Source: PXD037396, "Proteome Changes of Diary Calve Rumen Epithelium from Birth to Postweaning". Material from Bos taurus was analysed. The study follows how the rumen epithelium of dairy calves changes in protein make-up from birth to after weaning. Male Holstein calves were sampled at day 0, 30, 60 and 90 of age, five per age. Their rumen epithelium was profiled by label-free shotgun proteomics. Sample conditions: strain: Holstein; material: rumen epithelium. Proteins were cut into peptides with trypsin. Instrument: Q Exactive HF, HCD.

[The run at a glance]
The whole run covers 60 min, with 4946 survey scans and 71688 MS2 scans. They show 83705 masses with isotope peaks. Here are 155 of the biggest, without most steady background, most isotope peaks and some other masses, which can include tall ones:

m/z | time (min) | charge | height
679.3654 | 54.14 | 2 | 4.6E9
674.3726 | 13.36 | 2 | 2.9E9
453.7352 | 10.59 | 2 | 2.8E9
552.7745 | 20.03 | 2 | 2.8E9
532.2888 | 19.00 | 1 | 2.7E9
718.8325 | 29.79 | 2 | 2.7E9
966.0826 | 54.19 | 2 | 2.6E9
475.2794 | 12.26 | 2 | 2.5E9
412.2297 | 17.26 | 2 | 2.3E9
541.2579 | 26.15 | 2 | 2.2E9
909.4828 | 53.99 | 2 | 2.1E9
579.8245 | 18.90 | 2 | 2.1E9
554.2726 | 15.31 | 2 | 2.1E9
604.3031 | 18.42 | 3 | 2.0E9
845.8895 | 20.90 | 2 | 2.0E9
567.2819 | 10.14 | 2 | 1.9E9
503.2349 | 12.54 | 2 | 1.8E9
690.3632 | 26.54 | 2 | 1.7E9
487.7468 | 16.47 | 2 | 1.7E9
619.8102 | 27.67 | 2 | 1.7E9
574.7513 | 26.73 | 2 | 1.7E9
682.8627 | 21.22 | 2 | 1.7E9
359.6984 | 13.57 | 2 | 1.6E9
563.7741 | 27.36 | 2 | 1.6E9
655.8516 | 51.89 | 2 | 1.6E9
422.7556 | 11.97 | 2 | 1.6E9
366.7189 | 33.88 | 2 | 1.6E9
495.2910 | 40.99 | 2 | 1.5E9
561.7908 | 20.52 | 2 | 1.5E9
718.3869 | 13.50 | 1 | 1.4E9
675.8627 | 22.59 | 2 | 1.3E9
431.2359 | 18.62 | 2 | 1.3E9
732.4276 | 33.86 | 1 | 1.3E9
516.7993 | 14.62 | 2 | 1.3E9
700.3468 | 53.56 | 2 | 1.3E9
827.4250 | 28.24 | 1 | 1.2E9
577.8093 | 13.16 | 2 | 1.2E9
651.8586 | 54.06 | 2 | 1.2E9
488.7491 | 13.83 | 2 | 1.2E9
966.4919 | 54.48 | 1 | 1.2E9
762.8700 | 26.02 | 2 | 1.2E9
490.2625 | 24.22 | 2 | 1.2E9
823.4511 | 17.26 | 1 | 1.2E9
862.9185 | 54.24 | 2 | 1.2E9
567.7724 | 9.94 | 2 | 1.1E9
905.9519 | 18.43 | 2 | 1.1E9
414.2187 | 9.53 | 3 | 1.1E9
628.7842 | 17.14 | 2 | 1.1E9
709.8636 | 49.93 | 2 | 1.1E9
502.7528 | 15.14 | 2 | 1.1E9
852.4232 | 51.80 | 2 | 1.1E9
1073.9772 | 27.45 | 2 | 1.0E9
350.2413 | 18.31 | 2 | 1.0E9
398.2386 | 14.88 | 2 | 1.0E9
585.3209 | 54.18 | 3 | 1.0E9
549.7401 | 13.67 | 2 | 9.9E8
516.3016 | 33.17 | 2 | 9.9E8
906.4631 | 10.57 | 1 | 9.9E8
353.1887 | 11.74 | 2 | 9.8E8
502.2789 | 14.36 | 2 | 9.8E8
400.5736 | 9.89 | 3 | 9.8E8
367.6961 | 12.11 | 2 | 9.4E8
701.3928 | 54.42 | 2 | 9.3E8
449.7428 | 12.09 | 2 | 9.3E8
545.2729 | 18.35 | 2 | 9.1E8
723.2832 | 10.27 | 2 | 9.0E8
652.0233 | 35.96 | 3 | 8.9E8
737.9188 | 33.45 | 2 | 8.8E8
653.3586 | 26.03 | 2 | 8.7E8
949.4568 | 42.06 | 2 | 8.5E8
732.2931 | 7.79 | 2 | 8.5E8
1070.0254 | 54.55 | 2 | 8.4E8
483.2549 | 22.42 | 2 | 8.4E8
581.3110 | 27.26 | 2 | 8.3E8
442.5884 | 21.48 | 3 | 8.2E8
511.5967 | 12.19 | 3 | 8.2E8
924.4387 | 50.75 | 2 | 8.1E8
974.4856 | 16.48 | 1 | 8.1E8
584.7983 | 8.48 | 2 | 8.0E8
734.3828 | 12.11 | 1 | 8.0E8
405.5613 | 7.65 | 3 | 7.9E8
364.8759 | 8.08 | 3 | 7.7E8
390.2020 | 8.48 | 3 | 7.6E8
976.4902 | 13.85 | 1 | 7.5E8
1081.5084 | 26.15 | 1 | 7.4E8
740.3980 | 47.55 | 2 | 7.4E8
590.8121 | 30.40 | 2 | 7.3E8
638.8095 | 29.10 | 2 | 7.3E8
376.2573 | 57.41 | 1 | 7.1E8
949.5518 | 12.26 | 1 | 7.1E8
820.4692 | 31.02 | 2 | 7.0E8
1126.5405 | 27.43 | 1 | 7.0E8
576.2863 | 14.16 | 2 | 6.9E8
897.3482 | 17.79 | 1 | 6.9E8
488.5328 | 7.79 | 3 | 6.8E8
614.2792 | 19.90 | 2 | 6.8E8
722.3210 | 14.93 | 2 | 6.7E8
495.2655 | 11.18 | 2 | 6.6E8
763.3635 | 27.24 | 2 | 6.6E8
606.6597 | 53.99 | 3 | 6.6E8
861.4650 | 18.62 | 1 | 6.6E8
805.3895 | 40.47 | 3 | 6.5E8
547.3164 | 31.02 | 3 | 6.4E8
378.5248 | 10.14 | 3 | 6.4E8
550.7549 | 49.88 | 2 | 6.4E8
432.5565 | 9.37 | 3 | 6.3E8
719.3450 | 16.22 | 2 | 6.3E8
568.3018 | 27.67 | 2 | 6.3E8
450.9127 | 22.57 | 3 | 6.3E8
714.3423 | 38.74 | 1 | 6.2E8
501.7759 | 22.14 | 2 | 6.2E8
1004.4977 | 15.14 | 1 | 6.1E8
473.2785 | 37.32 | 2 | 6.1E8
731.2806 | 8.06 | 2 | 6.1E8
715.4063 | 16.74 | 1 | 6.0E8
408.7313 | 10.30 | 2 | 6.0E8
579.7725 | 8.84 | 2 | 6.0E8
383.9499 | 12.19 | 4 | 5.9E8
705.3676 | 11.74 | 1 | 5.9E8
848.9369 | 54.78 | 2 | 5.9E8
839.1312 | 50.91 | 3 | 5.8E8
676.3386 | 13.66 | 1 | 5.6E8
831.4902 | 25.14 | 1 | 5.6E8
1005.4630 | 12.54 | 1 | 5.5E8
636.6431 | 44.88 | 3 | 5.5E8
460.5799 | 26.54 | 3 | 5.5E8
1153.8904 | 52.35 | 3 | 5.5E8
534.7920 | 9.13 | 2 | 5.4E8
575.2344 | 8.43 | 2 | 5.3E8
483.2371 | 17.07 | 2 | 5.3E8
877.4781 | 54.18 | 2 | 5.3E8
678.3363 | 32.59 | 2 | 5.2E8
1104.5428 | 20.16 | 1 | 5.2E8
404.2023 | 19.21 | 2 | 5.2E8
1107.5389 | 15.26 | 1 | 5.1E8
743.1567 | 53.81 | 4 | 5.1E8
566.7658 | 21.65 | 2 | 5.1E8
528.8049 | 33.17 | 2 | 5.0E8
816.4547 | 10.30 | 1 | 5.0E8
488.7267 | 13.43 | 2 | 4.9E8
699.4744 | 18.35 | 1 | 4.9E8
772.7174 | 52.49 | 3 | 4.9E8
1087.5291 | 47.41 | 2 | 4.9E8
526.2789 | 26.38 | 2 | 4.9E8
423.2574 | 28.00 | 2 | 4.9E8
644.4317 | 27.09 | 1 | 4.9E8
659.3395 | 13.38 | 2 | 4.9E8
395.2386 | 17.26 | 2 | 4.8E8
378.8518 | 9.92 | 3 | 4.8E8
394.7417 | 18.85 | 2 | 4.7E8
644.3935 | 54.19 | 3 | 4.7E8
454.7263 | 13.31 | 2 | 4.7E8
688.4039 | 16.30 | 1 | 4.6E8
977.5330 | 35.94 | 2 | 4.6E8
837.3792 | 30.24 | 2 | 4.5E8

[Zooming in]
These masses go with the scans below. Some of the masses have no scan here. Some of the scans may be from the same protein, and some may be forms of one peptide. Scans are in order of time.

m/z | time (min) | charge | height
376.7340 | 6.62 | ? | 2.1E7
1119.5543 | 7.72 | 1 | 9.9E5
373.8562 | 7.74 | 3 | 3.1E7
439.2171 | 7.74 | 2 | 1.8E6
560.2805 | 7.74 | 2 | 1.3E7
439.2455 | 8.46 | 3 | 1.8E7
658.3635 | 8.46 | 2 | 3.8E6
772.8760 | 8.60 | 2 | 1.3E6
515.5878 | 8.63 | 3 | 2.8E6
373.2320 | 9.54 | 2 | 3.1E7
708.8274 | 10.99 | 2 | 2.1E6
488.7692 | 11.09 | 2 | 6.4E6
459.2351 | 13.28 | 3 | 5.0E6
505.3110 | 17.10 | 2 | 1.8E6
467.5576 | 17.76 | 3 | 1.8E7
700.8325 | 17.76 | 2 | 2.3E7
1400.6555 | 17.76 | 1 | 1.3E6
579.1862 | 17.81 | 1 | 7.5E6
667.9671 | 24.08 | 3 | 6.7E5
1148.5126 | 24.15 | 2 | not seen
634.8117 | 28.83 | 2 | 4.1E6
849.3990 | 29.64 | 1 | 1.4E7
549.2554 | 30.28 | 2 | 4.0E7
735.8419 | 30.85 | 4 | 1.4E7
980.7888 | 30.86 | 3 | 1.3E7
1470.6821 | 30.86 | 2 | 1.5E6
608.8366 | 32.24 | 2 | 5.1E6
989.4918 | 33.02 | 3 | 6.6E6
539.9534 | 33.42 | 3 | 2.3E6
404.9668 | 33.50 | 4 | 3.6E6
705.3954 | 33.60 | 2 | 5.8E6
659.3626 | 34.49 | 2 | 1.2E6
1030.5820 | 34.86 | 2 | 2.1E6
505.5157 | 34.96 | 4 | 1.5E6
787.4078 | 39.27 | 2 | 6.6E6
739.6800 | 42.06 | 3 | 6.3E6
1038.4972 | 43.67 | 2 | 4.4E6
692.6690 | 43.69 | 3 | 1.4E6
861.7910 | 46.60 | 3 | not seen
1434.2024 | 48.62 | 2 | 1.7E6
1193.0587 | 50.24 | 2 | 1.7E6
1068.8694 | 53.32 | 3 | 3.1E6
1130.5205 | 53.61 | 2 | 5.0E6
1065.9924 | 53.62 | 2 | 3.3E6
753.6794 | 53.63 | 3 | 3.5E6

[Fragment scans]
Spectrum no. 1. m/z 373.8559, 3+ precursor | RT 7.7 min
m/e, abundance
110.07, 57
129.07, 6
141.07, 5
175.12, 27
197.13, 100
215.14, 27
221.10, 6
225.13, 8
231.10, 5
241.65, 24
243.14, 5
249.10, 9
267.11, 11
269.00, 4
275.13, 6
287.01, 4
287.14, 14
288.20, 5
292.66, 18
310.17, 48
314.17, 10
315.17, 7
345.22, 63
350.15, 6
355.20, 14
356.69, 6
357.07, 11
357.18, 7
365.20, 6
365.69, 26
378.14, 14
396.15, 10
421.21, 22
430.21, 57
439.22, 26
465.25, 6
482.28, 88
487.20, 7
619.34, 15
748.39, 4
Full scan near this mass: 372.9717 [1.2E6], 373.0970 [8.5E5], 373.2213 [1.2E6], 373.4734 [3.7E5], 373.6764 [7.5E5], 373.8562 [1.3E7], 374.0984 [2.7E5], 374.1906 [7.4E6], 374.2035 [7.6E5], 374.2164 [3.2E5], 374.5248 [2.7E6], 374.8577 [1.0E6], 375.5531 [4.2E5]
Ion assignments: imm. H = 110.07; y1 = 175.12; a2 = 215.14; b2-H2O = 225.13; y4^2+ = 241.65; b2 = 243.14; int. EH-H2O = 249.10; int. EH = 267.11; int. HH = 275.13; y2 = 288.20; y5^2+ = 310.17; y3 = 345.22; y6-H2O^2+ = 365.69; int. EEH-H2O = 378.14; int. EEH = 396.15; y7-H2O^2+ = 430.21; y7^2+ = 439.22; y4-NH3 = 465.25; y4 = 482.28; y5 = 619.34; y6 = 748.39
Match: ELEEHHGIR, probability 99%

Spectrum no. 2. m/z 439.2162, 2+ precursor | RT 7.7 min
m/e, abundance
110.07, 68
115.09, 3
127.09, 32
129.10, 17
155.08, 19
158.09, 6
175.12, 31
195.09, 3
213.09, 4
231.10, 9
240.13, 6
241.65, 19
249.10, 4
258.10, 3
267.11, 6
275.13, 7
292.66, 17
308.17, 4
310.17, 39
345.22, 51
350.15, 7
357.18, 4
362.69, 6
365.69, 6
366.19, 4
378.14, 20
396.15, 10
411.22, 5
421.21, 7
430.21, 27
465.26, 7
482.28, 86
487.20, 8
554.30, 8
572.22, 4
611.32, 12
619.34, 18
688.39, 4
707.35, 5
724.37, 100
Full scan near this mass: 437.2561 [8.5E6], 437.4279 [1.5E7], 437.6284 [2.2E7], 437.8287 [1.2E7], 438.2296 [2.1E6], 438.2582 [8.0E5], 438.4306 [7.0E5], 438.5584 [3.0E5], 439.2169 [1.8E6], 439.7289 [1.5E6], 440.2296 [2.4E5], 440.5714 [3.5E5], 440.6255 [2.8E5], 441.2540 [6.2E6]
Relative to scan 1, the neutral mass is about 242.13 Da lighter. The two peak together, so the shorter may have broken off the longer in the ion source. Recurring here: that scan's y1, y3, y4, y4^2+, y5 and y5^2+.
Ion assignments: imm. H = 110.07; y1-NH3 = 158.09; y1 = 175.12; int. HG = 195.09; a2 = 231.10; y4^2+ = 241.65; b4-H2O^2+ = 258.10; b4^2+ = 267.11; int. HH = 275.13; int. HGI = 308.17; y5^2+ = 310.17; y3 = 345.22; y6-H2O^2+ = 365.69; b3-H2O = 378.14; b3 = 396.15; precursor-H2O^2+ = 430.21; y4-NH3 = 465.26; y4 = 482.28; b5-H2O = 572.22; y5 = 619.34
Match: EEHHGIR, probability 95%

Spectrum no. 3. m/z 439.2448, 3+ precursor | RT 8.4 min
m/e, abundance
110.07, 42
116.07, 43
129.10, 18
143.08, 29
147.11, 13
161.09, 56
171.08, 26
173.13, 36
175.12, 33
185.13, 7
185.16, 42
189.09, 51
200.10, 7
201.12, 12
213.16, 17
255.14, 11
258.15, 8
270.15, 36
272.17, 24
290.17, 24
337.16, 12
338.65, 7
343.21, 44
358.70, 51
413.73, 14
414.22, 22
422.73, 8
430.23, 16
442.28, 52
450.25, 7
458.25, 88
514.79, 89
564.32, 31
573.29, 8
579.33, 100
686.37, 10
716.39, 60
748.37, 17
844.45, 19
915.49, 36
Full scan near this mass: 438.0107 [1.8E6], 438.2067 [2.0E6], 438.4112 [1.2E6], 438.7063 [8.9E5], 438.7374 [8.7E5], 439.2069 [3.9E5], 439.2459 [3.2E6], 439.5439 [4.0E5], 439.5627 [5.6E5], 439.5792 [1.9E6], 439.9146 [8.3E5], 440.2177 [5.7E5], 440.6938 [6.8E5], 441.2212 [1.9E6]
Ion assignments: imm. H = 110.07; a2 = 161.09; b2-H2O = 171.08; int. TV-CO = 173.13; y1 = 175.12; int. VI-CO = 185.16; b2 = 189.09; int. AQ = 200.10; int. TV = 201.12; int. VI = 213.16; y2-NH3 = 255.14; b3-H2O = 270.15; y2 = 272.17; y5^2+ = 290.17; int. AQH = 337.16; y3 = 343.21; y6^2+ = 358.70; y7-NH3^2+ = 414.22; y7^2+ = 422.73; y4 = 442.28; int. IAQH = 450.25; y8^2+ = 458.25; y9^2+ = 514.79; y10^2+ = 564.32; y5 = 579.33; y6 = 716.39; y7 = 844.45; y8 = 915.49
Match: STVIAQHHVAPR, probability 99%

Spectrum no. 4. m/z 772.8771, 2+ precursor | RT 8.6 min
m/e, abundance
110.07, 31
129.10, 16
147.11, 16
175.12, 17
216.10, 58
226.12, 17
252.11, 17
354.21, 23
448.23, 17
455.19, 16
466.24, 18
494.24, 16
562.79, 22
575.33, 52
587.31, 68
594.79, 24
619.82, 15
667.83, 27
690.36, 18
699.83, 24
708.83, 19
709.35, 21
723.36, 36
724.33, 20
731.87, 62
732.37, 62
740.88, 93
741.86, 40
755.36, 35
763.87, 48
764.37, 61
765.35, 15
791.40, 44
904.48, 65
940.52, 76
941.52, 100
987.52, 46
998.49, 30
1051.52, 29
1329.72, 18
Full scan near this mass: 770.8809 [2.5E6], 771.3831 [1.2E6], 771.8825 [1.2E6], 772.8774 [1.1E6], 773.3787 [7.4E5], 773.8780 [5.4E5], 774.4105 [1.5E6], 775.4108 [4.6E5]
Ion assignments: imm. H = 110.07; y1-H2O = 129.10; y1 = 147.11; a4 = 466.24; b4 = 494.24; y10-CH4SO^2+ = 562.79; y5 = 575.33; y10^2+ = 594.79; y6 = 690.36; b12^2+ = 699.83; precursor-CH4SO^2+ = 740.88; precursor-H2O^2+ = 763.87; precursor-NH3^2+ = 764.37; y7 = 791.40; y8 = 904.48; y9-CH4SO = 987.52; y9 = 1051.52
Match: ELNHM[Oxidation]LTDTGNRK, probability 99%

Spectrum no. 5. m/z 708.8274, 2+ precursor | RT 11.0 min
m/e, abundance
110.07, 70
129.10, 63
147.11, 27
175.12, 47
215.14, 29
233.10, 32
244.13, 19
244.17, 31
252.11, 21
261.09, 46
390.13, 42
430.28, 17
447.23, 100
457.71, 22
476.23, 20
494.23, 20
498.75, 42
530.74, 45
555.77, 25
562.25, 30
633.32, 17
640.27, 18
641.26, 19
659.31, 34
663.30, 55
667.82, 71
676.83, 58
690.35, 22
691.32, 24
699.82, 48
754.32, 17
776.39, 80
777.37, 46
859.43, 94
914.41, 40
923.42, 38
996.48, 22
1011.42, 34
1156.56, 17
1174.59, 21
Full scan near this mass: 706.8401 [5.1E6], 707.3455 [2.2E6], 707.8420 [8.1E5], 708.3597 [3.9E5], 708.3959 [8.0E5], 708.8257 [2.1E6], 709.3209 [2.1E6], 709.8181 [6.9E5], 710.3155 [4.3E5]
Against scan 4, the neutral mass is about 128.10 Da lighter. Recurring here: scan 4's b4. Moved by the same mass: scan 4's y5 to 447.23 (y4 here), y6 to 562.25 (y5 here), y7 to 663.30 (y6 here), y8 to 776.39 (y7 here), y9 to 923.42 (y8 here).
Ion assignments: imm. H = 110.07; y1 = 175.12; a2 = 215.14; y4 = 447.23; b4-H2O = 476.23; b4 = 494.23; y9-CH4SO^2+ = 498.75; y9^2+ = 530.74; y5 = 562.25; b5 = 641.26; y6 = 663.30; precursor-CH4SO^2+ = 676.83; b6-CH4SO = 690.35; precursor-H2O^2+ = 699.82; y7 = 776.39; y8-CH4SO = 859.43; y8 = 923.42; y9-CH4SO = 996.48
Match: ELNHM[Oxidation]LTDTGNR, probability 99%
Probably mixed in: MEELHNQEMQK (2+, m/z 708.82): y1 = 147.11; b2 = 261.09; b3 = 390.13; b5 = 640.27; y7 = 914.41; b8 = 1011.42

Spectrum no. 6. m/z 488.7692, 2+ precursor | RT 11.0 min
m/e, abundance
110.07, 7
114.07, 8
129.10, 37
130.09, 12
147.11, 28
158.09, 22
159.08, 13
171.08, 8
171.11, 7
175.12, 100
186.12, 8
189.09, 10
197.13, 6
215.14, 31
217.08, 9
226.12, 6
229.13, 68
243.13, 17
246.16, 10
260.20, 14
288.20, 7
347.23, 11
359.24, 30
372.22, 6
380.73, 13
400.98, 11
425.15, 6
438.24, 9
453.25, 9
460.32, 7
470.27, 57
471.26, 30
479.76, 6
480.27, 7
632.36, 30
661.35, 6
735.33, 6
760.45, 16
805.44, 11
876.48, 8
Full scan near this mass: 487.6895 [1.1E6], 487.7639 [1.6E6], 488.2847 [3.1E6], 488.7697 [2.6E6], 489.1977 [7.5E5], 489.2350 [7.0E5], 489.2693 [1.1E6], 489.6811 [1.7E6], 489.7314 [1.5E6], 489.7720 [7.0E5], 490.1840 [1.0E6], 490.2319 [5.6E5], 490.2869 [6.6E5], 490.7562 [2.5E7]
Ion assignments: y1-H2O = 129.10; y1-NH3 = 130.09; y1 = 147.11; a2 = 189.09; b2 = 217.08; y2 = 260.20; y3 = 347.23; y7-NH3^2+ = 372.22; y7^2+ = 380.73; y8^2+ = 438.24; y4 = 460.32; precursor-H2O^2+ = 479.76; precursor-H2O^2+ isotope = 480.27; y6 = 632.36; y7 = 760.45
Match: TDKGDLSLK, probability 99%

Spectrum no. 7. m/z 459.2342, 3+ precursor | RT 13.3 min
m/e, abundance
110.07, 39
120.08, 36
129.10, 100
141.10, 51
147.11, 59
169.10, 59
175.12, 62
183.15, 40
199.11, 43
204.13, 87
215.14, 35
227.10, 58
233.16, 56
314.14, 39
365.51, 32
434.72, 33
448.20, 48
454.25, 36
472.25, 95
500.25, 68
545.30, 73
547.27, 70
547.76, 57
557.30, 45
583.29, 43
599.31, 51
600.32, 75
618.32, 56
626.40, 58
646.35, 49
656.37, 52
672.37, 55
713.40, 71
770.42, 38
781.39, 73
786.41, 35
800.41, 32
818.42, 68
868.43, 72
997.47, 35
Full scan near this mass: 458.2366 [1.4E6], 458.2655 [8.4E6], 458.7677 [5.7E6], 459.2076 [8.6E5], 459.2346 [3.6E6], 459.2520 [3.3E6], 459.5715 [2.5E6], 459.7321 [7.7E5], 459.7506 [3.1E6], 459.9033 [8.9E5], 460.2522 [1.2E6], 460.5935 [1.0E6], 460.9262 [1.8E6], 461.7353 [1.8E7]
Ion assignments: imm. H = 110.07; y1 = 175.12; a2 = 183.15; int. PES = 314.14; y10^3+ = 365.51; y8^2+ = 434.72; y4 = 454.25; y10^2+ = 547.76; y5 = 583.29; y7 = 781.39; y8 = 868.43; y9 = 997.47
Match: LPAPESPTEAHAR, probability 99%

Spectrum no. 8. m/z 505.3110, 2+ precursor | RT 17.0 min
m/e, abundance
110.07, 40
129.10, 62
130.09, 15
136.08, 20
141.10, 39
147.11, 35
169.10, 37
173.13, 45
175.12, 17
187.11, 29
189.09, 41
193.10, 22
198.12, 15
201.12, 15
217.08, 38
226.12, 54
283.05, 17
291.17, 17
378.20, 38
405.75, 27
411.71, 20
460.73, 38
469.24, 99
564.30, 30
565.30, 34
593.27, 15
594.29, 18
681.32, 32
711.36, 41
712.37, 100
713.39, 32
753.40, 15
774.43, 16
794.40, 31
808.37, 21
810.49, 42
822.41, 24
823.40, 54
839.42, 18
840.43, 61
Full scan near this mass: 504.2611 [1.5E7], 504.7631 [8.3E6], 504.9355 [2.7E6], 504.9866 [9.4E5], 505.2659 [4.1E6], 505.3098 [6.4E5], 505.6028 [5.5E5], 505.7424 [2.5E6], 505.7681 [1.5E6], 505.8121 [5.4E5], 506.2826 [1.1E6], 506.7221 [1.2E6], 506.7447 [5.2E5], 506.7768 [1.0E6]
Ion assignments: nothing assigned
Match: unassigned

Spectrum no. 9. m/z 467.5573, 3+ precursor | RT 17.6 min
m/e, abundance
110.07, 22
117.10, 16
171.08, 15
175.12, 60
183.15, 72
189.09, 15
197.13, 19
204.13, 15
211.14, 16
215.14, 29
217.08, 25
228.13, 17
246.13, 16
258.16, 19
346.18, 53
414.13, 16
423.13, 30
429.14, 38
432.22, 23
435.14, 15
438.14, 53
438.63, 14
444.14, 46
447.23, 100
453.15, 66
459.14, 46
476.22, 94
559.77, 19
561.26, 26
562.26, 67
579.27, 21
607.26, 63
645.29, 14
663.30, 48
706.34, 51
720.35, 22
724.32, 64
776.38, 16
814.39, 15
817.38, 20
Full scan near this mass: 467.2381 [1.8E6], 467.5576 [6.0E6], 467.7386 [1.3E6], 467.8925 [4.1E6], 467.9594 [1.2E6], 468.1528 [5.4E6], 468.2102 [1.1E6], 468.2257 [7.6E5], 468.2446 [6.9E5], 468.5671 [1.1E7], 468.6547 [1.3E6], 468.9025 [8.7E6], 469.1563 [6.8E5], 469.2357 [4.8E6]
Relative to scan 5, this peptide measures about 15.99 Da lighter. Recurring here: that scan's y1, y4, y5, y6 and y7.
Ion assignments: imm. H = 110.07; y1 = 175.12; int. TD-CO = 189.09; a2 = 215.14; int. TD = 217.08; int. LN = 228.13; y3 = 346.18; y4 = 447.23; b4-H2O = 476.22; y5 = 562.26; b5-H2O = 607.26; y6-H2O = 645.29; y6 = 663.30; b6-H2O = 720.35; y7 = 776.38
Match: ELNHMLTDTGNR, probability 99%

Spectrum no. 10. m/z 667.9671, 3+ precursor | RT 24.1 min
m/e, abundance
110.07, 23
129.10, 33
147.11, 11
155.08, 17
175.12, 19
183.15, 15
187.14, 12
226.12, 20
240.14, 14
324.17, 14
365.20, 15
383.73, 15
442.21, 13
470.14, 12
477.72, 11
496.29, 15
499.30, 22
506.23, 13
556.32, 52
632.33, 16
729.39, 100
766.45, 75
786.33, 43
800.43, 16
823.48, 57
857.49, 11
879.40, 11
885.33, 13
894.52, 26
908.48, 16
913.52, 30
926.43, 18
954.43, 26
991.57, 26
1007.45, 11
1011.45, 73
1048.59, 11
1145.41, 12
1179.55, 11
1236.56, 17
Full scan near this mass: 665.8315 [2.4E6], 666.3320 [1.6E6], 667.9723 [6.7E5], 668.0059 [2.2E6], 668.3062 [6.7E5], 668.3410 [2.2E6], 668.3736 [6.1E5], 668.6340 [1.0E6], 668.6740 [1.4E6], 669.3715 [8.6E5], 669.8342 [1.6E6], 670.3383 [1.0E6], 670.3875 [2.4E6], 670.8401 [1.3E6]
Ion assignments: imm. H = 110.07; y1 = 175.12; y6^2+ = 365.20; b4 = 470.14; y5 = 632.33; y6 = 729.39; y7 = 857.49; b7 = 885.33; b9 = 1145.41
Match: DC[Carbamidomethyl]GHWTQMEKPTELNR, probability 90%

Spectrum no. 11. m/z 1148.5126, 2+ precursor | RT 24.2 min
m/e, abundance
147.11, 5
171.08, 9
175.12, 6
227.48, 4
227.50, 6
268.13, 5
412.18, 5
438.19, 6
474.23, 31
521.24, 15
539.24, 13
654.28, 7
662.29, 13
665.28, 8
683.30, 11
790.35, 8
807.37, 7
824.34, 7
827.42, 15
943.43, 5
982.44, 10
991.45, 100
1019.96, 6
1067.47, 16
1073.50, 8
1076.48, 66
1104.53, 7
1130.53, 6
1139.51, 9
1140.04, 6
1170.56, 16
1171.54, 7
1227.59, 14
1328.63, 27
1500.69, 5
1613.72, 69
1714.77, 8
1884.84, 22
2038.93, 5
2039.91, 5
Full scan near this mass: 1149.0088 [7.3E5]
Ion assignments: int. P[Oxidation]G = 171.08; y1 = 175.12; int. P[Oxidation]GP = 268.13; b5 = 412.18; y4 = 474.23; int. P[Oxidation]GPP[Oxidation]GT = 539.24; y6 = 662.29; b8-H2O = 665.28; b8 = 683.30; y7 = 790.35; y16^2+ = 807.37; y9-NH3 = 943.43; y20-H2O^2+ = 982.44; y20^2+ = 991.45; y21^2+ = 1019.96; y22-H2O^2+ = 1067.47; y10 = 1073.50; y22^2+ = 1076.48; precursor-H2O^2+ = 1139.51; y11 = 1170.56; y12 = 1227.59; y13 = 1328.63; y15 = 1500.69; y16 = 1613.72; y17 = 1714.77; y19 = 1884.84; y21 = 2038.93
Match: GSP[Oxidation]GPP[Oxidation]GTP[Oxidation]GDTGPP[Oxidation]GLQGMP[Oxidation]GER, probability 75%

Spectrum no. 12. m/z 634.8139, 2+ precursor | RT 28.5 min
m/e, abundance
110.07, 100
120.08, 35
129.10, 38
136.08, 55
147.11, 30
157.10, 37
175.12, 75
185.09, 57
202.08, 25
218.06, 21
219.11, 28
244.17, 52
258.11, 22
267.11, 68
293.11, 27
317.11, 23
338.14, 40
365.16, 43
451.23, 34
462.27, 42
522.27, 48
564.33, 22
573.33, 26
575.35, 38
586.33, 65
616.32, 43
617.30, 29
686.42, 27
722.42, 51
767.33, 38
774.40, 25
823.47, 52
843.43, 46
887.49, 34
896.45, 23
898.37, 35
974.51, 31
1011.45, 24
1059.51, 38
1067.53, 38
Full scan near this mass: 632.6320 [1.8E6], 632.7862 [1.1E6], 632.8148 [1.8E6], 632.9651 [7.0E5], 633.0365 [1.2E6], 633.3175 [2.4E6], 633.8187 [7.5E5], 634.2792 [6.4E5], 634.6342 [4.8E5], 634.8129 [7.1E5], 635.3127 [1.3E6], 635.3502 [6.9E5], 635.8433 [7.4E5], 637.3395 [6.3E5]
Ion assignments: imm. F = 120.08; y1 = 175.12; b2 = 202.08; b3 = 317.11; y4 = 462.27; y5 = 575.35; y6 = 722.42; y7 = 823.47; y9 = 1067.53
Match: SNDETFITVSR, probability 90%

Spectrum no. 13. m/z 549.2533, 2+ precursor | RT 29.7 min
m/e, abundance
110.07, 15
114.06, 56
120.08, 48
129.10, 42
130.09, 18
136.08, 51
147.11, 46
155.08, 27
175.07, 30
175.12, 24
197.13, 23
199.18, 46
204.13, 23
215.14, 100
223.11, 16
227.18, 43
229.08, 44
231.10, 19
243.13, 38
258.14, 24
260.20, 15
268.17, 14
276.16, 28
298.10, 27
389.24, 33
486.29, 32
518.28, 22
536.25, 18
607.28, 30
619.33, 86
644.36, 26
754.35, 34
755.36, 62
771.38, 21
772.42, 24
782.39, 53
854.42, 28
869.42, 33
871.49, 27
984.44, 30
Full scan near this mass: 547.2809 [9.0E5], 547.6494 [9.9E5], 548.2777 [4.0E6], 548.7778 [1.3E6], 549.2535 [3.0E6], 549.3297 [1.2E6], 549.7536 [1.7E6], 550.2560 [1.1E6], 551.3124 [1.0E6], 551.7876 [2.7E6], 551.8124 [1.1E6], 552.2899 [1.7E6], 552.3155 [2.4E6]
Ion assignments: b1 = 114.06; y1-H2O = 129.10; y1-NH3 = 130.09; imm. Y = 136.08; y1 = 147.11; int. EL-CO = 215.14; b2 = 229.08; int. TE = 231.10; int. EL = 243.13; y2-H2O = 258.14; y2 = 276.16; b3-H2O = 298.10; y3 = 389.24; y4 = 518.28; y5 = 619.33; y6 = 782.39; y7 = 869.42; y8 = 984.44
Match: [Acetyl]-ADSYTELEK, probability 99%
Probably mixed in: LLVQGTPELK (2+, m/z 549.33): b2 = 227.18; y2 = 260.20; y4 = 486.29; y6 = 644.36; y7 = 772.42; y8 = 871.49

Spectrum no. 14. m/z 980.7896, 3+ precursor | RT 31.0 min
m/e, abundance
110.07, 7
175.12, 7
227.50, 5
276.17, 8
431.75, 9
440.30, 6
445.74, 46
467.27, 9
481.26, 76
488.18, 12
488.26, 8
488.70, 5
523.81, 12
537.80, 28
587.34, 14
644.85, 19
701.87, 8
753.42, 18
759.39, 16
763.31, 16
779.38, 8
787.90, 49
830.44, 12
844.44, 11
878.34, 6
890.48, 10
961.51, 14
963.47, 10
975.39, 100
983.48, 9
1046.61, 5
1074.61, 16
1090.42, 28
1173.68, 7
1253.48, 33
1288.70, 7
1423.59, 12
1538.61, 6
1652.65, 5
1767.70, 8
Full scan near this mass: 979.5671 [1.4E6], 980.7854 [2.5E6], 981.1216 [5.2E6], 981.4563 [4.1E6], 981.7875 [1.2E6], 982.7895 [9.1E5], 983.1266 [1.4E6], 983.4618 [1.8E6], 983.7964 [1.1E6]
Ion assignments: imm. H = 110.07; y1 = 175.12; b4 = 440.30; b8^2+ = 445.74; b9^2+ = 481.26; y4 = 488.26; b10^2+ = 537.80; b11^2+ = 587.34; b12^2+ = 644.85; b13^2+ = 701.87; b7 = 753.42; b14^2+ = 759.39; y6 = 763.31; b15-NH3^2+ = 779.38; b15^2+ = 787.90; b16^2+ = 844.44; y7 = 878.34; b8 = 890.48; b9 = 961.51; y8 = 975.39; b18^2+ = 983.48; a10 = 1046.61; b10 = 1074.61; y9 = 1090.42; b11 = 1173.68; y10 = 1253.48; b12 = 1288.70; y12 = 1423.59; y13 = 1538.61; y14 = 1652.65; y15 = 1767.70
Match: ALVRPSEHAIVDNDGLYDPDC[Carbamidomethyl]DQQGR, probability 99%

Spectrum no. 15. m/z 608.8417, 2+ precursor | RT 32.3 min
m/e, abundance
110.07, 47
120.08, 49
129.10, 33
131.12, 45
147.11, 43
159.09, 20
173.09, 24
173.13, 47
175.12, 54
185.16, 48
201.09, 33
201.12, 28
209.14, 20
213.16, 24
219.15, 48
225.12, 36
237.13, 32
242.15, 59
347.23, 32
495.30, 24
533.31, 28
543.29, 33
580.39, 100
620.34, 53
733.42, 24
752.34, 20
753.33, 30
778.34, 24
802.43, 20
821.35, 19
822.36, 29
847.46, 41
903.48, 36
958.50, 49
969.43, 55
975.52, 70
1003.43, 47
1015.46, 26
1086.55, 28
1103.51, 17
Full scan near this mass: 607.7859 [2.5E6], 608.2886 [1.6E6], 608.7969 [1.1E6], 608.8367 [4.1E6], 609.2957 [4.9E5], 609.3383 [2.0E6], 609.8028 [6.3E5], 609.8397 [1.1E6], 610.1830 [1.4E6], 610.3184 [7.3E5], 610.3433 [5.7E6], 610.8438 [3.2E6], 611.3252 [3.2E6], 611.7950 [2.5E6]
Ion assignments: y1-H2O = 129.10; y1 = 147.11; imm. W = 159.09; b2-NH3 = 225.12; b2 = 242.15; y3 = 347.23; y4 = 533.31; y9-H2O^2+ = 543.29; y5 = 620.34; y6 = 733.42; y7 = 847.46; y8-NH3 = 958.50; y8 = 975.52; y9-NH3 = 1086.55
Match: LQQNLSWTVK, probability 99%

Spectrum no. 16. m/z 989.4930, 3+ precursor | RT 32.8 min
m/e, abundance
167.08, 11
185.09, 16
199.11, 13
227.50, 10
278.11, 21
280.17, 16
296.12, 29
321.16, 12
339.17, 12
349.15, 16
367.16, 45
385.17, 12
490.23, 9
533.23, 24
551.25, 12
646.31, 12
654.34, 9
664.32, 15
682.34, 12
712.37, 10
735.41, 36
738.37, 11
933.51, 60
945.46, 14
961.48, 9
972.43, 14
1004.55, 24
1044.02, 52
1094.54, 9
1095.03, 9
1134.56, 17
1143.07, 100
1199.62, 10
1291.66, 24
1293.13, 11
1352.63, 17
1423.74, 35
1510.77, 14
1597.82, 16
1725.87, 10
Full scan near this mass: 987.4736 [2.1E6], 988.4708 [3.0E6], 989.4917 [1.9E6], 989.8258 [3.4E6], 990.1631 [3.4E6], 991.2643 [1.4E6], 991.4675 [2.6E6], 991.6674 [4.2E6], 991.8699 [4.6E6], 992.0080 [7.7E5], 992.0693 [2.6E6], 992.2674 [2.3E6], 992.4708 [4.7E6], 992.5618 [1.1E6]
Ion assignments: int. PS-H2O = 167.08; int. PS = 185.09; a2 = 199.11; b3-H2O = 296.12; b4-H2O = 367.16; b4 = 385.17; int. PTYQ = 490.23; b6-H2O = 551.25; a7 = 654.34; b7-H2O = 664.32; b7 = 682.34; y15^2+ = 712.37; y7 = 735.41; y9 = 933.51; y10 = 1004.55; y21^2+ = 1044.02; y22^2+ = 1094.54; y23-NH3^2+ = 1134.56; y23^2+ = 1143.07; y24^2+ = 1199.62; y26^2+ = 1291.66; b13-NH3 = 1352.63; y15 = 1423.74; y16 = 1510.77; y17 = 1597.82; y18 = 1725.87
Match: EPSAPSIPTPTYQSSPAGGHAPTPPTPAPR, probability 90%

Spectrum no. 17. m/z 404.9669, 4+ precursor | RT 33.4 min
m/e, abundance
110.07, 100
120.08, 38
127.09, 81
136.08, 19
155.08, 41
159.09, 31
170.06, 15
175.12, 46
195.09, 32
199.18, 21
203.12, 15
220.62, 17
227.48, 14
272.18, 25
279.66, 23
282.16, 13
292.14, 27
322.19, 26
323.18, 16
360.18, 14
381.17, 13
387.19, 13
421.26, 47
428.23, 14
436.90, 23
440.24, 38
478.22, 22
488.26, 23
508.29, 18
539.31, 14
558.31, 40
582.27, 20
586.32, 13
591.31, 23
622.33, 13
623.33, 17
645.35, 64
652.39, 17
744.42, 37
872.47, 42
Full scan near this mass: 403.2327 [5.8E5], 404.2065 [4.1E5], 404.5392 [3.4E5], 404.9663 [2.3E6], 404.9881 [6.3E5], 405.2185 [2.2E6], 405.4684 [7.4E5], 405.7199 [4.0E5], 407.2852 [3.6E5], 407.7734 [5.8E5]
Ion assignments: imm. H = 110.07; imm. F = 120.08; a2 = 127.09; b2 = 155.08; imm. W = 159.09; y1 = 175.12; int. GH = 195.09; y4^2+ = 279.66; int. PGH = 292.14; y2 = 322.19; y5^2+ = 323.18; int. GHW = 381.17; y3 = 421.26; y7-NH3^2+ = 428.23; y10^3+ = 436.90; int. PGHW = 478.22; y12^3+ = 488.26; y4 = 558.31; y9^2+ = 586.32; int. PGHWI = 591.31; y5 = 645.35; y6 = 744.42; y7 = 872.47
Match: GPPGHWIQVSHVFR, probability 99%

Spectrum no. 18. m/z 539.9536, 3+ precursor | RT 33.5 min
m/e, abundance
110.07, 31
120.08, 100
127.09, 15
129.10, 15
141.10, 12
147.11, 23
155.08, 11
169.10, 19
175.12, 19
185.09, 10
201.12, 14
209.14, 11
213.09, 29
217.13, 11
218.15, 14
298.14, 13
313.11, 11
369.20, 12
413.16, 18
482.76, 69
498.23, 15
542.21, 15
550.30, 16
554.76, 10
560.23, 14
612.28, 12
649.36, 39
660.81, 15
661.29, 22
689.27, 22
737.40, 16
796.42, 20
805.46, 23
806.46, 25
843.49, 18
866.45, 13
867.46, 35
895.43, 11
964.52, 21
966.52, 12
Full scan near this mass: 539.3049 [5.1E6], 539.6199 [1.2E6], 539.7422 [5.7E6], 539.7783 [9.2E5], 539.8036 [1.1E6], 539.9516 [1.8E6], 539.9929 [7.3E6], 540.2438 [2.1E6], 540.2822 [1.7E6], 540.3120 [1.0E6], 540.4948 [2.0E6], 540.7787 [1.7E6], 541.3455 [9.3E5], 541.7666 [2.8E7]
Ion assignments: nothing assigned
Match: none found

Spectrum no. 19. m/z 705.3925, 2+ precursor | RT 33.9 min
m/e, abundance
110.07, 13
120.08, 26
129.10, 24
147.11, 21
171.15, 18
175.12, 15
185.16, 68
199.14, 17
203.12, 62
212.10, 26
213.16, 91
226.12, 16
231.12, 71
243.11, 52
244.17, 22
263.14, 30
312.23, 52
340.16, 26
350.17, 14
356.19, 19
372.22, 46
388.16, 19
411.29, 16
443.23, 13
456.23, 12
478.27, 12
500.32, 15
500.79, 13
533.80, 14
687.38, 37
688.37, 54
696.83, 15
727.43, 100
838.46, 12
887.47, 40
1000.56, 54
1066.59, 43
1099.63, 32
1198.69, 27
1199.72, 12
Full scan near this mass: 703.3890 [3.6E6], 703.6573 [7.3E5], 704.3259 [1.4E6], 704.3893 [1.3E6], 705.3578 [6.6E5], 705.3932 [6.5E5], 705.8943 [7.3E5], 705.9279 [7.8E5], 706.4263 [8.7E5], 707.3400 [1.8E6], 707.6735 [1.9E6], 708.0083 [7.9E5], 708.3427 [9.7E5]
Ion assignments: y1-H2O = 129.10; y1 = 147.11; a2 = 203.12; b2 = 231.12; int. PNQ = 340.16; y10^2+ = 533.80; y7 = 727.43; y8-NH3 = 838.46; y10 = 1066.59
Match: MVIPNQPPLTATK, probability 90%

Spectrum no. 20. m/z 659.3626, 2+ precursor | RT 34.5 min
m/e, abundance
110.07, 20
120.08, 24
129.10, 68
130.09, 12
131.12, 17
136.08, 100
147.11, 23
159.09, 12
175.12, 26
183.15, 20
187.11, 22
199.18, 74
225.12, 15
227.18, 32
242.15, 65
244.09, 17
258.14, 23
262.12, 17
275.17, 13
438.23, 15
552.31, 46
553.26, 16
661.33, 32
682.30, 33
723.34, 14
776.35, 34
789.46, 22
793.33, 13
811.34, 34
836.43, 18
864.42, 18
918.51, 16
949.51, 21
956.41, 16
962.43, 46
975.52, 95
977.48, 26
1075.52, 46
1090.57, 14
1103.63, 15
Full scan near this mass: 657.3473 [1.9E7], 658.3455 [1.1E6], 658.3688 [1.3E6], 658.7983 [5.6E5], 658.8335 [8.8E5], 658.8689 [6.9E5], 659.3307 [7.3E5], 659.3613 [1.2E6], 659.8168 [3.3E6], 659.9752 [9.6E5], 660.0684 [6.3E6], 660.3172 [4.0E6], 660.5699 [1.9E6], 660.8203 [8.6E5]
Ion assignments: imm. F = 120.08; y1 = 175.12; a2 = 187.11; y10^2+ = 552.31; y7 = 789.46; y8 = 918.51; y9 = 975.52; y10 = 1103.63
Match: DVKGESLFLGPR, probability 90%
Probably mixed in: LLTQHENIKNEIDNYEEDYQK (4+, m/z 659.82): y1 = 147.11; b2 = 227.18; y2 = 275.17; y3 = 438.23; y4 = 553.26; y5 = 682.30; y6 = 811.34; b7 = 836.43; b8 = 949.51

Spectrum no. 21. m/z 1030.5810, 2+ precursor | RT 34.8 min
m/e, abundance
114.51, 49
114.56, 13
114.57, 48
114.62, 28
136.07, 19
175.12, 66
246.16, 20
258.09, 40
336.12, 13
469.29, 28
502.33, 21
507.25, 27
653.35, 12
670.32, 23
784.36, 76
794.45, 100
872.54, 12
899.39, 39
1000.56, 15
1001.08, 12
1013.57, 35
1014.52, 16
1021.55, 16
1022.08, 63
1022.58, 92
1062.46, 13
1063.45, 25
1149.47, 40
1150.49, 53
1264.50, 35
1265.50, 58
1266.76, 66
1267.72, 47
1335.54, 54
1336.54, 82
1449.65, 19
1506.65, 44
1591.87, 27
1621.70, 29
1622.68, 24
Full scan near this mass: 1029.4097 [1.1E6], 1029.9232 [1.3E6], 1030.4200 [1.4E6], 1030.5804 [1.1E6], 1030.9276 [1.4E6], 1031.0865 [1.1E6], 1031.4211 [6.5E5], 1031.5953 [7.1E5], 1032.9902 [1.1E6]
Ion assignments: y1 = 175.12; b5 = 469.29; y4 = 502.33; b8 = 794.45; y14 = 1591.87
Match: AALGRPLDKHEGALETLLR, probability 60%

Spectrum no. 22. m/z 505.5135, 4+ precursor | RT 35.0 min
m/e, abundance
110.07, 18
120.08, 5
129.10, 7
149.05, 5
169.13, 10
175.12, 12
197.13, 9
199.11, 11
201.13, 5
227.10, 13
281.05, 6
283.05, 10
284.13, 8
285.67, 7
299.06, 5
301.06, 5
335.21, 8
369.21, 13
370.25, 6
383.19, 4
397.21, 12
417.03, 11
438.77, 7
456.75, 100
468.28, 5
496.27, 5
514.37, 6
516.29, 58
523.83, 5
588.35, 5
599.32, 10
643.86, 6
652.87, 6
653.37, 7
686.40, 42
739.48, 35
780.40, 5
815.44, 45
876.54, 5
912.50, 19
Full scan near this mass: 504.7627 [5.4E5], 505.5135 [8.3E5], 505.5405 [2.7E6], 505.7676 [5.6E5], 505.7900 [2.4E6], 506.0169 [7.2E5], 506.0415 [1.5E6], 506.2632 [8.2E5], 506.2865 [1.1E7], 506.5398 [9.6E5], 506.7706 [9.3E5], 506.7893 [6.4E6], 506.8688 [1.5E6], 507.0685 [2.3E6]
Ion assignments: nothing assigned
Match: unknown

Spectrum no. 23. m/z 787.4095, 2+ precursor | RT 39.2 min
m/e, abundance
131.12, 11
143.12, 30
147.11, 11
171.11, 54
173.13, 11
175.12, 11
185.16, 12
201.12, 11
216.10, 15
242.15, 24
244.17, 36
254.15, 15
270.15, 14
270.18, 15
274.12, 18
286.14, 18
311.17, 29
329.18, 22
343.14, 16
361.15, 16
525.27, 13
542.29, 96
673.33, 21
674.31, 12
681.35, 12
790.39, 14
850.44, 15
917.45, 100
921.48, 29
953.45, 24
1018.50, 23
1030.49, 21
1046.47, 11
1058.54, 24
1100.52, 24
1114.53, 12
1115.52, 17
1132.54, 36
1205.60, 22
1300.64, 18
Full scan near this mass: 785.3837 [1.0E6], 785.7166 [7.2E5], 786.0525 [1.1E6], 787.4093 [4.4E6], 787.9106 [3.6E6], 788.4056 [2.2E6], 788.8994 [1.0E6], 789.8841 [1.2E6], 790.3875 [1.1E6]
Ion assignments: a2 = 143.12; y1 = 147.11; b2 = 171.11; int. SL-CO = 173.13; int. SL = 201.12; int. NT = 216.10; b3 = 242.15; y2 = 244.17; b4-H2O = 311.17; b4 = 329.18; y5-NH3 = 525.27; y5 = 542.29; y6 = 673.33; y8 = 917.45; y9 = 1018.50; y10-H2O = 1114.53; y10-NH3 = 1115.52; y10 = 1132.54
Match: AVASLNTPFMPSNPK, probability 99%
Probably mixed in: LC[Carbamidomethyl]SLFYTNEEVAK (2+, m/z 787.38): b2 = 274.12; b3 = 361.15; y7 = 790.39; y8 = 953.45; y9 = 1100.52; y11 = 1300.64

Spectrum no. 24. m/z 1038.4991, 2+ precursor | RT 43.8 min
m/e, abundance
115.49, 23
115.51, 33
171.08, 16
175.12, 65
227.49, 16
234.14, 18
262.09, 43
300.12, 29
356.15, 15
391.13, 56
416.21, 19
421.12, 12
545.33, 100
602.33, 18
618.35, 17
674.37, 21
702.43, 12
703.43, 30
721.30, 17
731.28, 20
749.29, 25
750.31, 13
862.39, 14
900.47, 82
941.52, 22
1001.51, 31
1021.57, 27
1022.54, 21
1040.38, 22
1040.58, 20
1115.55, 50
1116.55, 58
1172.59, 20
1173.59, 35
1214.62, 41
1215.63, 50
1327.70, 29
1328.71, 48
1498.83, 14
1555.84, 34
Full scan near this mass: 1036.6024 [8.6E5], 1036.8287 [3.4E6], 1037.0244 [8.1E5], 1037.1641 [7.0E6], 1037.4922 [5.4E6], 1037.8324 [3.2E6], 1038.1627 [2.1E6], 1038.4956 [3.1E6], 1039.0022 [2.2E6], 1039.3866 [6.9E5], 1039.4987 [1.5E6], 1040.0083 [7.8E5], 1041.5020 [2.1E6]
Ion assignments: y2 = 234.14; b2 = 262.09; int. PEE = 356.15; b3 = 391.13; int. C[Carbamidomethyl]EM = 421.12; y5 = 545.33; y6 = 674.37; a7 = 721.30; b7-H2O = 731.28; b7 = 749.29; y8 = 900.47; y9 = 1001.51; y10 = 1115.55; y10 isotope = 1116.55; y11 = 1214.62; y11 isotope = 1215.63; y12 = 1327.70
Match: TC[Carbamidomethyl]EMGGLLVNTPEEPTLSK, probability 99%

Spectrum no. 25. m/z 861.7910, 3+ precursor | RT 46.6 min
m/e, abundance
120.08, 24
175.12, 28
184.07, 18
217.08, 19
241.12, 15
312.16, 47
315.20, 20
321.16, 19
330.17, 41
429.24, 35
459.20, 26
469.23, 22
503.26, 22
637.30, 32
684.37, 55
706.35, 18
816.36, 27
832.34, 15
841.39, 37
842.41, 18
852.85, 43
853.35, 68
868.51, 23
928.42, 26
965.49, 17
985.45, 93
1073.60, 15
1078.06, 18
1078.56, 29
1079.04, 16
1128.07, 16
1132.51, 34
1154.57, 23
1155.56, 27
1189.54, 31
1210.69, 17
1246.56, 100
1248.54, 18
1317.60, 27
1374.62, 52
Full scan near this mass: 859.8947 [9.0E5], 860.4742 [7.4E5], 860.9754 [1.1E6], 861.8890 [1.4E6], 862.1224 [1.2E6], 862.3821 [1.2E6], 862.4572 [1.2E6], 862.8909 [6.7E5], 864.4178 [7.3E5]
Ion assignments: b2 = 217.08; b3-H2O = 312.16; y3 = 315.20; b3 = 330.17; b4 = 429.24; y7 = 684.37; b20^2+ = 1078.06; b20^2+ isotope = 1078.56
Match: DTIVLLC[Carbamidomethyl]KPEPELNAAIPSANPAK with a sodium ion in place of a proton (+21.982 Da) (unlocalised), probability 40%

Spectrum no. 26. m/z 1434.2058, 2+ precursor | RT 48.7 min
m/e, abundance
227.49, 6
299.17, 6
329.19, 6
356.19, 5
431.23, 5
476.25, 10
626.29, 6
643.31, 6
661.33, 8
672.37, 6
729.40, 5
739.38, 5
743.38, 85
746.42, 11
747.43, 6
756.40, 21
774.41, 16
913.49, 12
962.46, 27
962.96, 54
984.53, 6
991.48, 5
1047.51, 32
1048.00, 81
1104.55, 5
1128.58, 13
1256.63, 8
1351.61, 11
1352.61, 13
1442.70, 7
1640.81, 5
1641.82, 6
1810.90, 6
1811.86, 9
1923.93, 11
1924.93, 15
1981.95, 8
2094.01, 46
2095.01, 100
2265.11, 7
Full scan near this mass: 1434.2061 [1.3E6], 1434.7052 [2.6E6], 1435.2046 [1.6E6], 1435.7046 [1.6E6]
Ion assignments: int. GLQ = 299.17; y3 = 329.19; int. GLQG = 356.19; b5 = 476.25; b7-H2O = 643.31; b7 = 661.33; y7 = 743.38; a8 = 746.42; b8-H2O = 756.40; b8 = 774.41; y9 = 913.49; y20^2+ = 962.46; y20^2+ isotope = 962.96; y10 = 984.53; y22^2+ = 1047.51; y12 = 1128.58; y13 = 1256.63; y15 = 1442.70; y17 = 1640.81; y17 isotope = 1641.82; y19 = 1810.90; y20 = 1923.93; y20 isotope = 1924.93; y22 = 2094.01; y22 isotope = 2095.01
Match: GFTGLQGLP[Oxidation]GP[Oxidation]P[Oxidation]GPTGEQGSAGIP[Oxidation]GPFGPR, probability 35%

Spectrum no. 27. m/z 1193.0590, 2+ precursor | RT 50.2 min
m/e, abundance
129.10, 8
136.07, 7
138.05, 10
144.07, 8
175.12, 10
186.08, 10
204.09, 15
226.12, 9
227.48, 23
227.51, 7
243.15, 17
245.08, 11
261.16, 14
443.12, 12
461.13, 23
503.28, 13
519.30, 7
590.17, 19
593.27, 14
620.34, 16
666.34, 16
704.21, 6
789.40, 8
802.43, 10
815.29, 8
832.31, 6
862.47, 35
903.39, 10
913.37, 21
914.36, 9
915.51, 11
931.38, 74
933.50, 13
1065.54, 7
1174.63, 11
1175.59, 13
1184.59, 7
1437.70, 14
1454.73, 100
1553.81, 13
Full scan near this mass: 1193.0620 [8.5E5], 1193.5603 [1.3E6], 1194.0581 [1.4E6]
Ion assignments: y1-H2O = 129.10; imm. Y = 136.07; y2-H2O = 243.15; int. DE = 245.08; y2 = 261.16; b4-H2O = 443.12; b4 = 461.13; y4 = 503.28; b5 = 590.17; int. PYFNA = 593.27; y5 = 666.34; b6 = 704.21; b7-NH3 = 815.29; b7 = 832.31; y7 = 862.47; b8-H2O = 913.37; b8-NH3 = 914.36; b8 = 931.38; y8 = 933.50; y12-NH3 = 1437.70; y12 = 1454.73; y13 = 1553.81
Match: C[Pyro-carbamidomethyl]TTDENKVPYFNAPVYLENK, probability 70%

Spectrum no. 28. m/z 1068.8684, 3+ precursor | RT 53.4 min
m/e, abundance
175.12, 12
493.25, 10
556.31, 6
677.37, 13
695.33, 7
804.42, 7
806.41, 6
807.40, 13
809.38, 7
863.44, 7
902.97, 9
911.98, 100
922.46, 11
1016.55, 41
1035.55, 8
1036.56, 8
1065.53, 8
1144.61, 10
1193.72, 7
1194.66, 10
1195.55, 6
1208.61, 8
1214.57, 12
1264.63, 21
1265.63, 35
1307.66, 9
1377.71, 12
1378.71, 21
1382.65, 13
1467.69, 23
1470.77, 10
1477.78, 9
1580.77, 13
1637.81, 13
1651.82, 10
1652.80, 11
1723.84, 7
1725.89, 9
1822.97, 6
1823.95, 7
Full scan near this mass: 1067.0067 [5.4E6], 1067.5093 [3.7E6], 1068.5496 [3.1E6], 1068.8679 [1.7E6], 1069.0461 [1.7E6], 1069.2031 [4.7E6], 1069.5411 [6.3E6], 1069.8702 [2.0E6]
Ion assignments: y1 = 175.12; y4 = 493.25; y6 = 677.37; b7 = 695.33; y7 = 806.41; b8 = 809.38; y16^2+ = 863.44; y17-H2O^2+ = 902.97; y17^2+ = 911.98; b9 = 922.46; y9 = 1016.55; y10 = 1144.61; b11 = 1214.57; b13 = 1382.65; y13 = 1470.77; y16 = 1725.89
Match: SPNPEGINIYEPAPPTGPTQQPLEALGNFR, probability 90%

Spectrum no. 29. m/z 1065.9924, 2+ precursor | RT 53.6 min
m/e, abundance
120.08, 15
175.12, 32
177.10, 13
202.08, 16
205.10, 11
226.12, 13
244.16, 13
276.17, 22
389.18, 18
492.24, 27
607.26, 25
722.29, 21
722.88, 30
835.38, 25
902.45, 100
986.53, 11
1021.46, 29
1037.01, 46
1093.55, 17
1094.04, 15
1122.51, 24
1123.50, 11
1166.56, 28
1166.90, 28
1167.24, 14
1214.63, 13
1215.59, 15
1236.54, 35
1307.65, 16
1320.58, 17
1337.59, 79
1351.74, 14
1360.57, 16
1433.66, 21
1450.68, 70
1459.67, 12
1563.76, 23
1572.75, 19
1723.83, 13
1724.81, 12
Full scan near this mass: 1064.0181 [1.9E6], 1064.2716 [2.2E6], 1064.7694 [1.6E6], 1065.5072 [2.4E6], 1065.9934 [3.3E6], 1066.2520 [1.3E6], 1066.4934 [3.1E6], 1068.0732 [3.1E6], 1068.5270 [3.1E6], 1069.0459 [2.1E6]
Ion assignments: imm. F = 120.08; y1 = 175.12; a2 = 177.10; b2 = 205.10; b4-H2O = 389.18; y4 = 492.24; y5 = 607.26; y6 = 722.29; y7 = 835.38; y8 = 1021.46; y9 = 1122.51; y10 = 1236.54; y11-NH3 = 1320.58; y11 = 1337.59; y12-NH3 = 1433.66; y12 = 1450.68; y13 = 1563.76
Match: GFTTC[Carbamidomethyl]ILTNTWLDDSTER via the M+1 peak, probability 99%

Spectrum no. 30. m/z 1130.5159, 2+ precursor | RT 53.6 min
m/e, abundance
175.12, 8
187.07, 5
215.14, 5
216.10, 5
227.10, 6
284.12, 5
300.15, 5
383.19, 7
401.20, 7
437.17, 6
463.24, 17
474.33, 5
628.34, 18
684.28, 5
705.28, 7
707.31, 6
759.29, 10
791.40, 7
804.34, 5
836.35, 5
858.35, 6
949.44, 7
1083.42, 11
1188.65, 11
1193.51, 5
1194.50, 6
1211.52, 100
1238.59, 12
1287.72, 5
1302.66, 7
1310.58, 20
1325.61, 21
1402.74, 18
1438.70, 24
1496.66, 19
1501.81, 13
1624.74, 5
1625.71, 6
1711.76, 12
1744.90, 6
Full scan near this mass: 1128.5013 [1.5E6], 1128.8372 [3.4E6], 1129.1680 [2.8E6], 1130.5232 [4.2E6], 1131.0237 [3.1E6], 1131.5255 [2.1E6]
Ion assignments: b2 = 187.07; int. IT = 215.14; int. SQ = 216.10; b3 = 300.15; b4-H2O = 383.19; b4 = 401.20; y3 = 463.24; y5 = 707.31; y6 = 836.35; b8 = 949.44; y9-H2O = 1193.51; y9-NH3 = 1194.50; y9 = 1211.52; y10 = 1310.58; y11 = 1496.66; y13 = 1711.76
Match: GEITFSQWVPFMEEDC[Carbamidomethyl]RK via the M+1 peak, probability 99%

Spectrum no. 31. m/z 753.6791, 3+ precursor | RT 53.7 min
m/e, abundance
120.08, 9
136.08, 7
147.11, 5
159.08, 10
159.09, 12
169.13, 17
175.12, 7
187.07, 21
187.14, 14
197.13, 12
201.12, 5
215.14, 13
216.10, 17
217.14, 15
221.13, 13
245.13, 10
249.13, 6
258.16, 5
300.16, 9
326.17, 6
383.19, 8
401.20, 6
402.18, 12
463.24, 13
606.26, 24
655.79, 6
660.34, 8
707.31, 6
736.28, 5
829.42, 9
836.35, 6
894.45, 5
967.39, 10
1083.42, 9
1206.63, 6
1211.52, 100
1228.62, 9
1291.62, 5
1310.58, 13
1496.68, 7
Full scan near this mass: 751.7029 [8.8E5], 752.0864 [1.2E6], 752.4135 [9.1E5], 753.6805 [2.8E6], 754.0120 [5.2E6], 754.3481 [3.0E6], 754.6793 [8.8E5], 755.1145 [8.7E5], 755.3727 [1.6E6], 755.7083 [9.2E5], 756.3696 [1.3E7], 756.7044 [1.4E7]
Ion assignments: imm. F = 120.08; y1 = 147.11; a2 = 159.08; imm. W = 159.09; int. VP-CO = 169.13; b2 = 187.07; int. IT-CO = 187.14; int. VP = 197.13; int. IT = 215.14; int. SQ = 216.10; b3 = 300.16; b4-H2O = 383.19; b4 = 401.20; int. SQW = 402.18; y3 = 463.24; y9^2+ = 606.26; y10^2+ = 655.79; y5 = 707.31; y6 = 836.35; y7 = 967.39; y9 = 1211.52; y10 = 1310.58; y11 = 1496.68
Match: GEITFSQWVPFMEEDC[Carbamidomethyl]RK, probability 99%

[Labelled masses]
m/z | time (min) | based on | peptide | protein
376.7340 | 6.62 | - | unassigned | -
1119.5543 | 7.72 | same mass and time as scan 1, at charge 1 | ELEEHHGIR | TALDO1
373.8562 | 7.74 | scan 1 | ELEEHHGIR | TALDO1
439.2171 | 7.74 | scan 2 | EEHHGIR | TALDO1
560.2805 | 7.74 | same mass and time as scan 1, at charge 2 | ELEEHHGIR | TALDO1
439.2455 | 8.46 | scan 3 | STVIAQHHVAPR | NCCRP1
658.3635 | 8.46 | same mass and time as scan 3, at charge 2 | STVIAQHHVAPR | NCCRP1
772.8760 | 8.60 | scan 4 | ELNHM[Oxidation]LTDTGNRK | S100A16
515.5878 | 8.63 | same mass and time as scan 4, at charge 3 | ELNHM[Oxidation]LTDTGNRK | S100A16
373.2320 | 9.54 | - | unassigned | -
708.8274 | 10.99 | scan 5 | ELNHM[Oxidation]LTDTGNR | S100A16
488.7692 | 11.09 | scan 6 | TDKGDLSLK | TACSTD2
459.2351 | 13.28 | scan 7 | LPAPESPTEAHAR | NCCRP1
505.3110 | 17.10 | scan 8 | unassigned | -
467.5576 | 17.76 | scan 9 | ELNHMLTDTGNR | S100A16
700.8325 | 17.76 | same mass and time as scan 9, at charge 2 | ELNHMLTDTGNR | S100A16
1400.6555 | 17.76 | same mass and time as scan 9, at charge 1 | ELNHMLTDTGNR | S100A16
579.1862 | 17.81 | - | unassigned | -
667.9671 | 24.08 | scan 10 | DC[Carbamidomethyl]GHWTQMEKPTELNR | EPHX2
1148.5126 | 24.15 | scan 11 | GSP[Oxidation]GPP[Oxidation]GTP[Oxidation]GDTGPP[Oxidation]GLQGMP[Oxidation]GER (uncertain) | COL5A2, if the peptide is right
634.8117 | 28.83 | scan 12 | SNDETFITVSR | EPHX2
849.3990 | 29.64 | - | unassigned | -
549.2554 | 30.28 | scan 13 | [Acetyl]-ADSYTELEK | S100A16
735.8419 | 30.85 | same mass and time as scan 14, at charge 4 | ALVRPSEHAIVDNDGLYDPDC[Carbamidomethyl]DQQGR | TACSTD2
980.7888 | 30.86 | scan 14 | ALVRPSEHAIVDNDGLYDPDC[Carbamidomethyl]DQQGR | TACSTD2
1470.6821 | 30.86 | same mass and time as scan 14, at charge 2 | ALVRPSEHAIVDNDGLYDPDC[Carbamidomethyl]DQQGR | TACSTD2
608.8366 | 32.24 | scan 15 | LQQNLSWTVK | NCCRP1
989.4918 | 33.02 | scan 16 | EPSAPSIPTPTYQSSPAGGHAPTPPTPAPR | PDCD6IP
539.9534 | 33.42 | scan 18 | unassigned | -
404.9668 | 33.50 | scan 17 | GPPGHWIQVSHVFR | NCCRP1
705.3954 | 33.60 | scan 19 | MVIPNQPPLTATK | LPP
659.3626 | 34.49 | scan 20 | DVKGESLFLGPR | TACSTD2
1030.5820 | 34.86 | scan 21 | AALGRPLDKHEGALETLLR (uncertain) | PDCD6IP, if the peptide is right
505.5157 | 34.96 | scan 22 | unassigned | -
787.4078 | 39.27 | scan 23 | AVASLNTPFMPSNPK | EPHX2
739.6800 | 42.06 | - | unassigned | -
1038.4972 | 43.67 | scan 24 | TC[Carbamidomethyl]EMGGLLVNTPEEPTLSK | EPHX2
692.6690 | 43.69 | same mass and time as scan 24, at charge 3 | TC[Carbamidomethyl]EMGGLLVNTPEEPTLSK | EPHX2
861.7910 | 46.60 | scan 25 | DTIVLLC[Carbamidomethyl]KPEPELNAAIPSANPAK with a sodium ion in place of a proton (+21.982 Da) (unlocalised) (only a guess) | PDCD6IP, if the peptide is right
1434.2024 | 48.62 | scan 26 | GFTGLQGLP[Oxidation]GP[Oxidation]P[Oxidation]GPTGEQGSAGIP[Oxidation]GPFGPR (only a guess) | COL5A2, if the peptide is right
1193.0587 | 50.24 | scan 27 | C[Pyro-carbamidomethyl]TTDENKVPYFNAPVYLENK (uncertain) | NOLA1, if the peptide is right
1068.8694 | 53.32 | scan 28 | SPNPEGINIYEPAPPTGPTQQPLEALGNFR | NCCRP1
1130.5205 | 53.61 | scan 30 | GEITFSQWVPFMEEDC[Carbamidomethyl]RK via the M+1 peak | EPHX2
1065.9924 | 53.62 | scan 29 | GFTTC[Carbamidomethyl]ILTNTWLDDSTER via the M+1 peak | EPHX2
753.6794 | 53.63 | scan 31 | GEITFSQWVPFMEEDC[Carbamidomethyl]RK | EPHX2

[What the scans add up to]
- Scans 1 and 2: 2 peptides of Transaldolase (TALDO1, Q2TBL6). These scans cover residues 155-163 of its 337 residues.
- Scans 3, 7, 15, 17 and 28: 5 peptides of F-box only protein 50 (NCCRP1, G3N3T9). These scans cover residues 43-55, 93-122, 131-140, 191-202 and 207-220 of its 260 residues.
- Scans 4, 5, 9 and 13: 3 peptides of Protein S100-A16 (S100A16, Q0VCM0). These scans cover residues 2-10 and 45-57 of its 103 residues.
- Scans 6, 14 and 20: 3 peptides of Tumor-associated calcium signal transducer 2 (TACSTD2, F1MSN2). These scans cover residues 84-109, 132-140 and 225-236 of its 319 residues.
- Scans 10, 12, 23, 24, 29, 30 and 31: 6 peptides of Epoxide hydrolase 2 (EPHX2, A0ABI0NXD2). These scans cover residues 56-73, 116-133, 354-368, 411-440 and 521-536 of its 555 residues.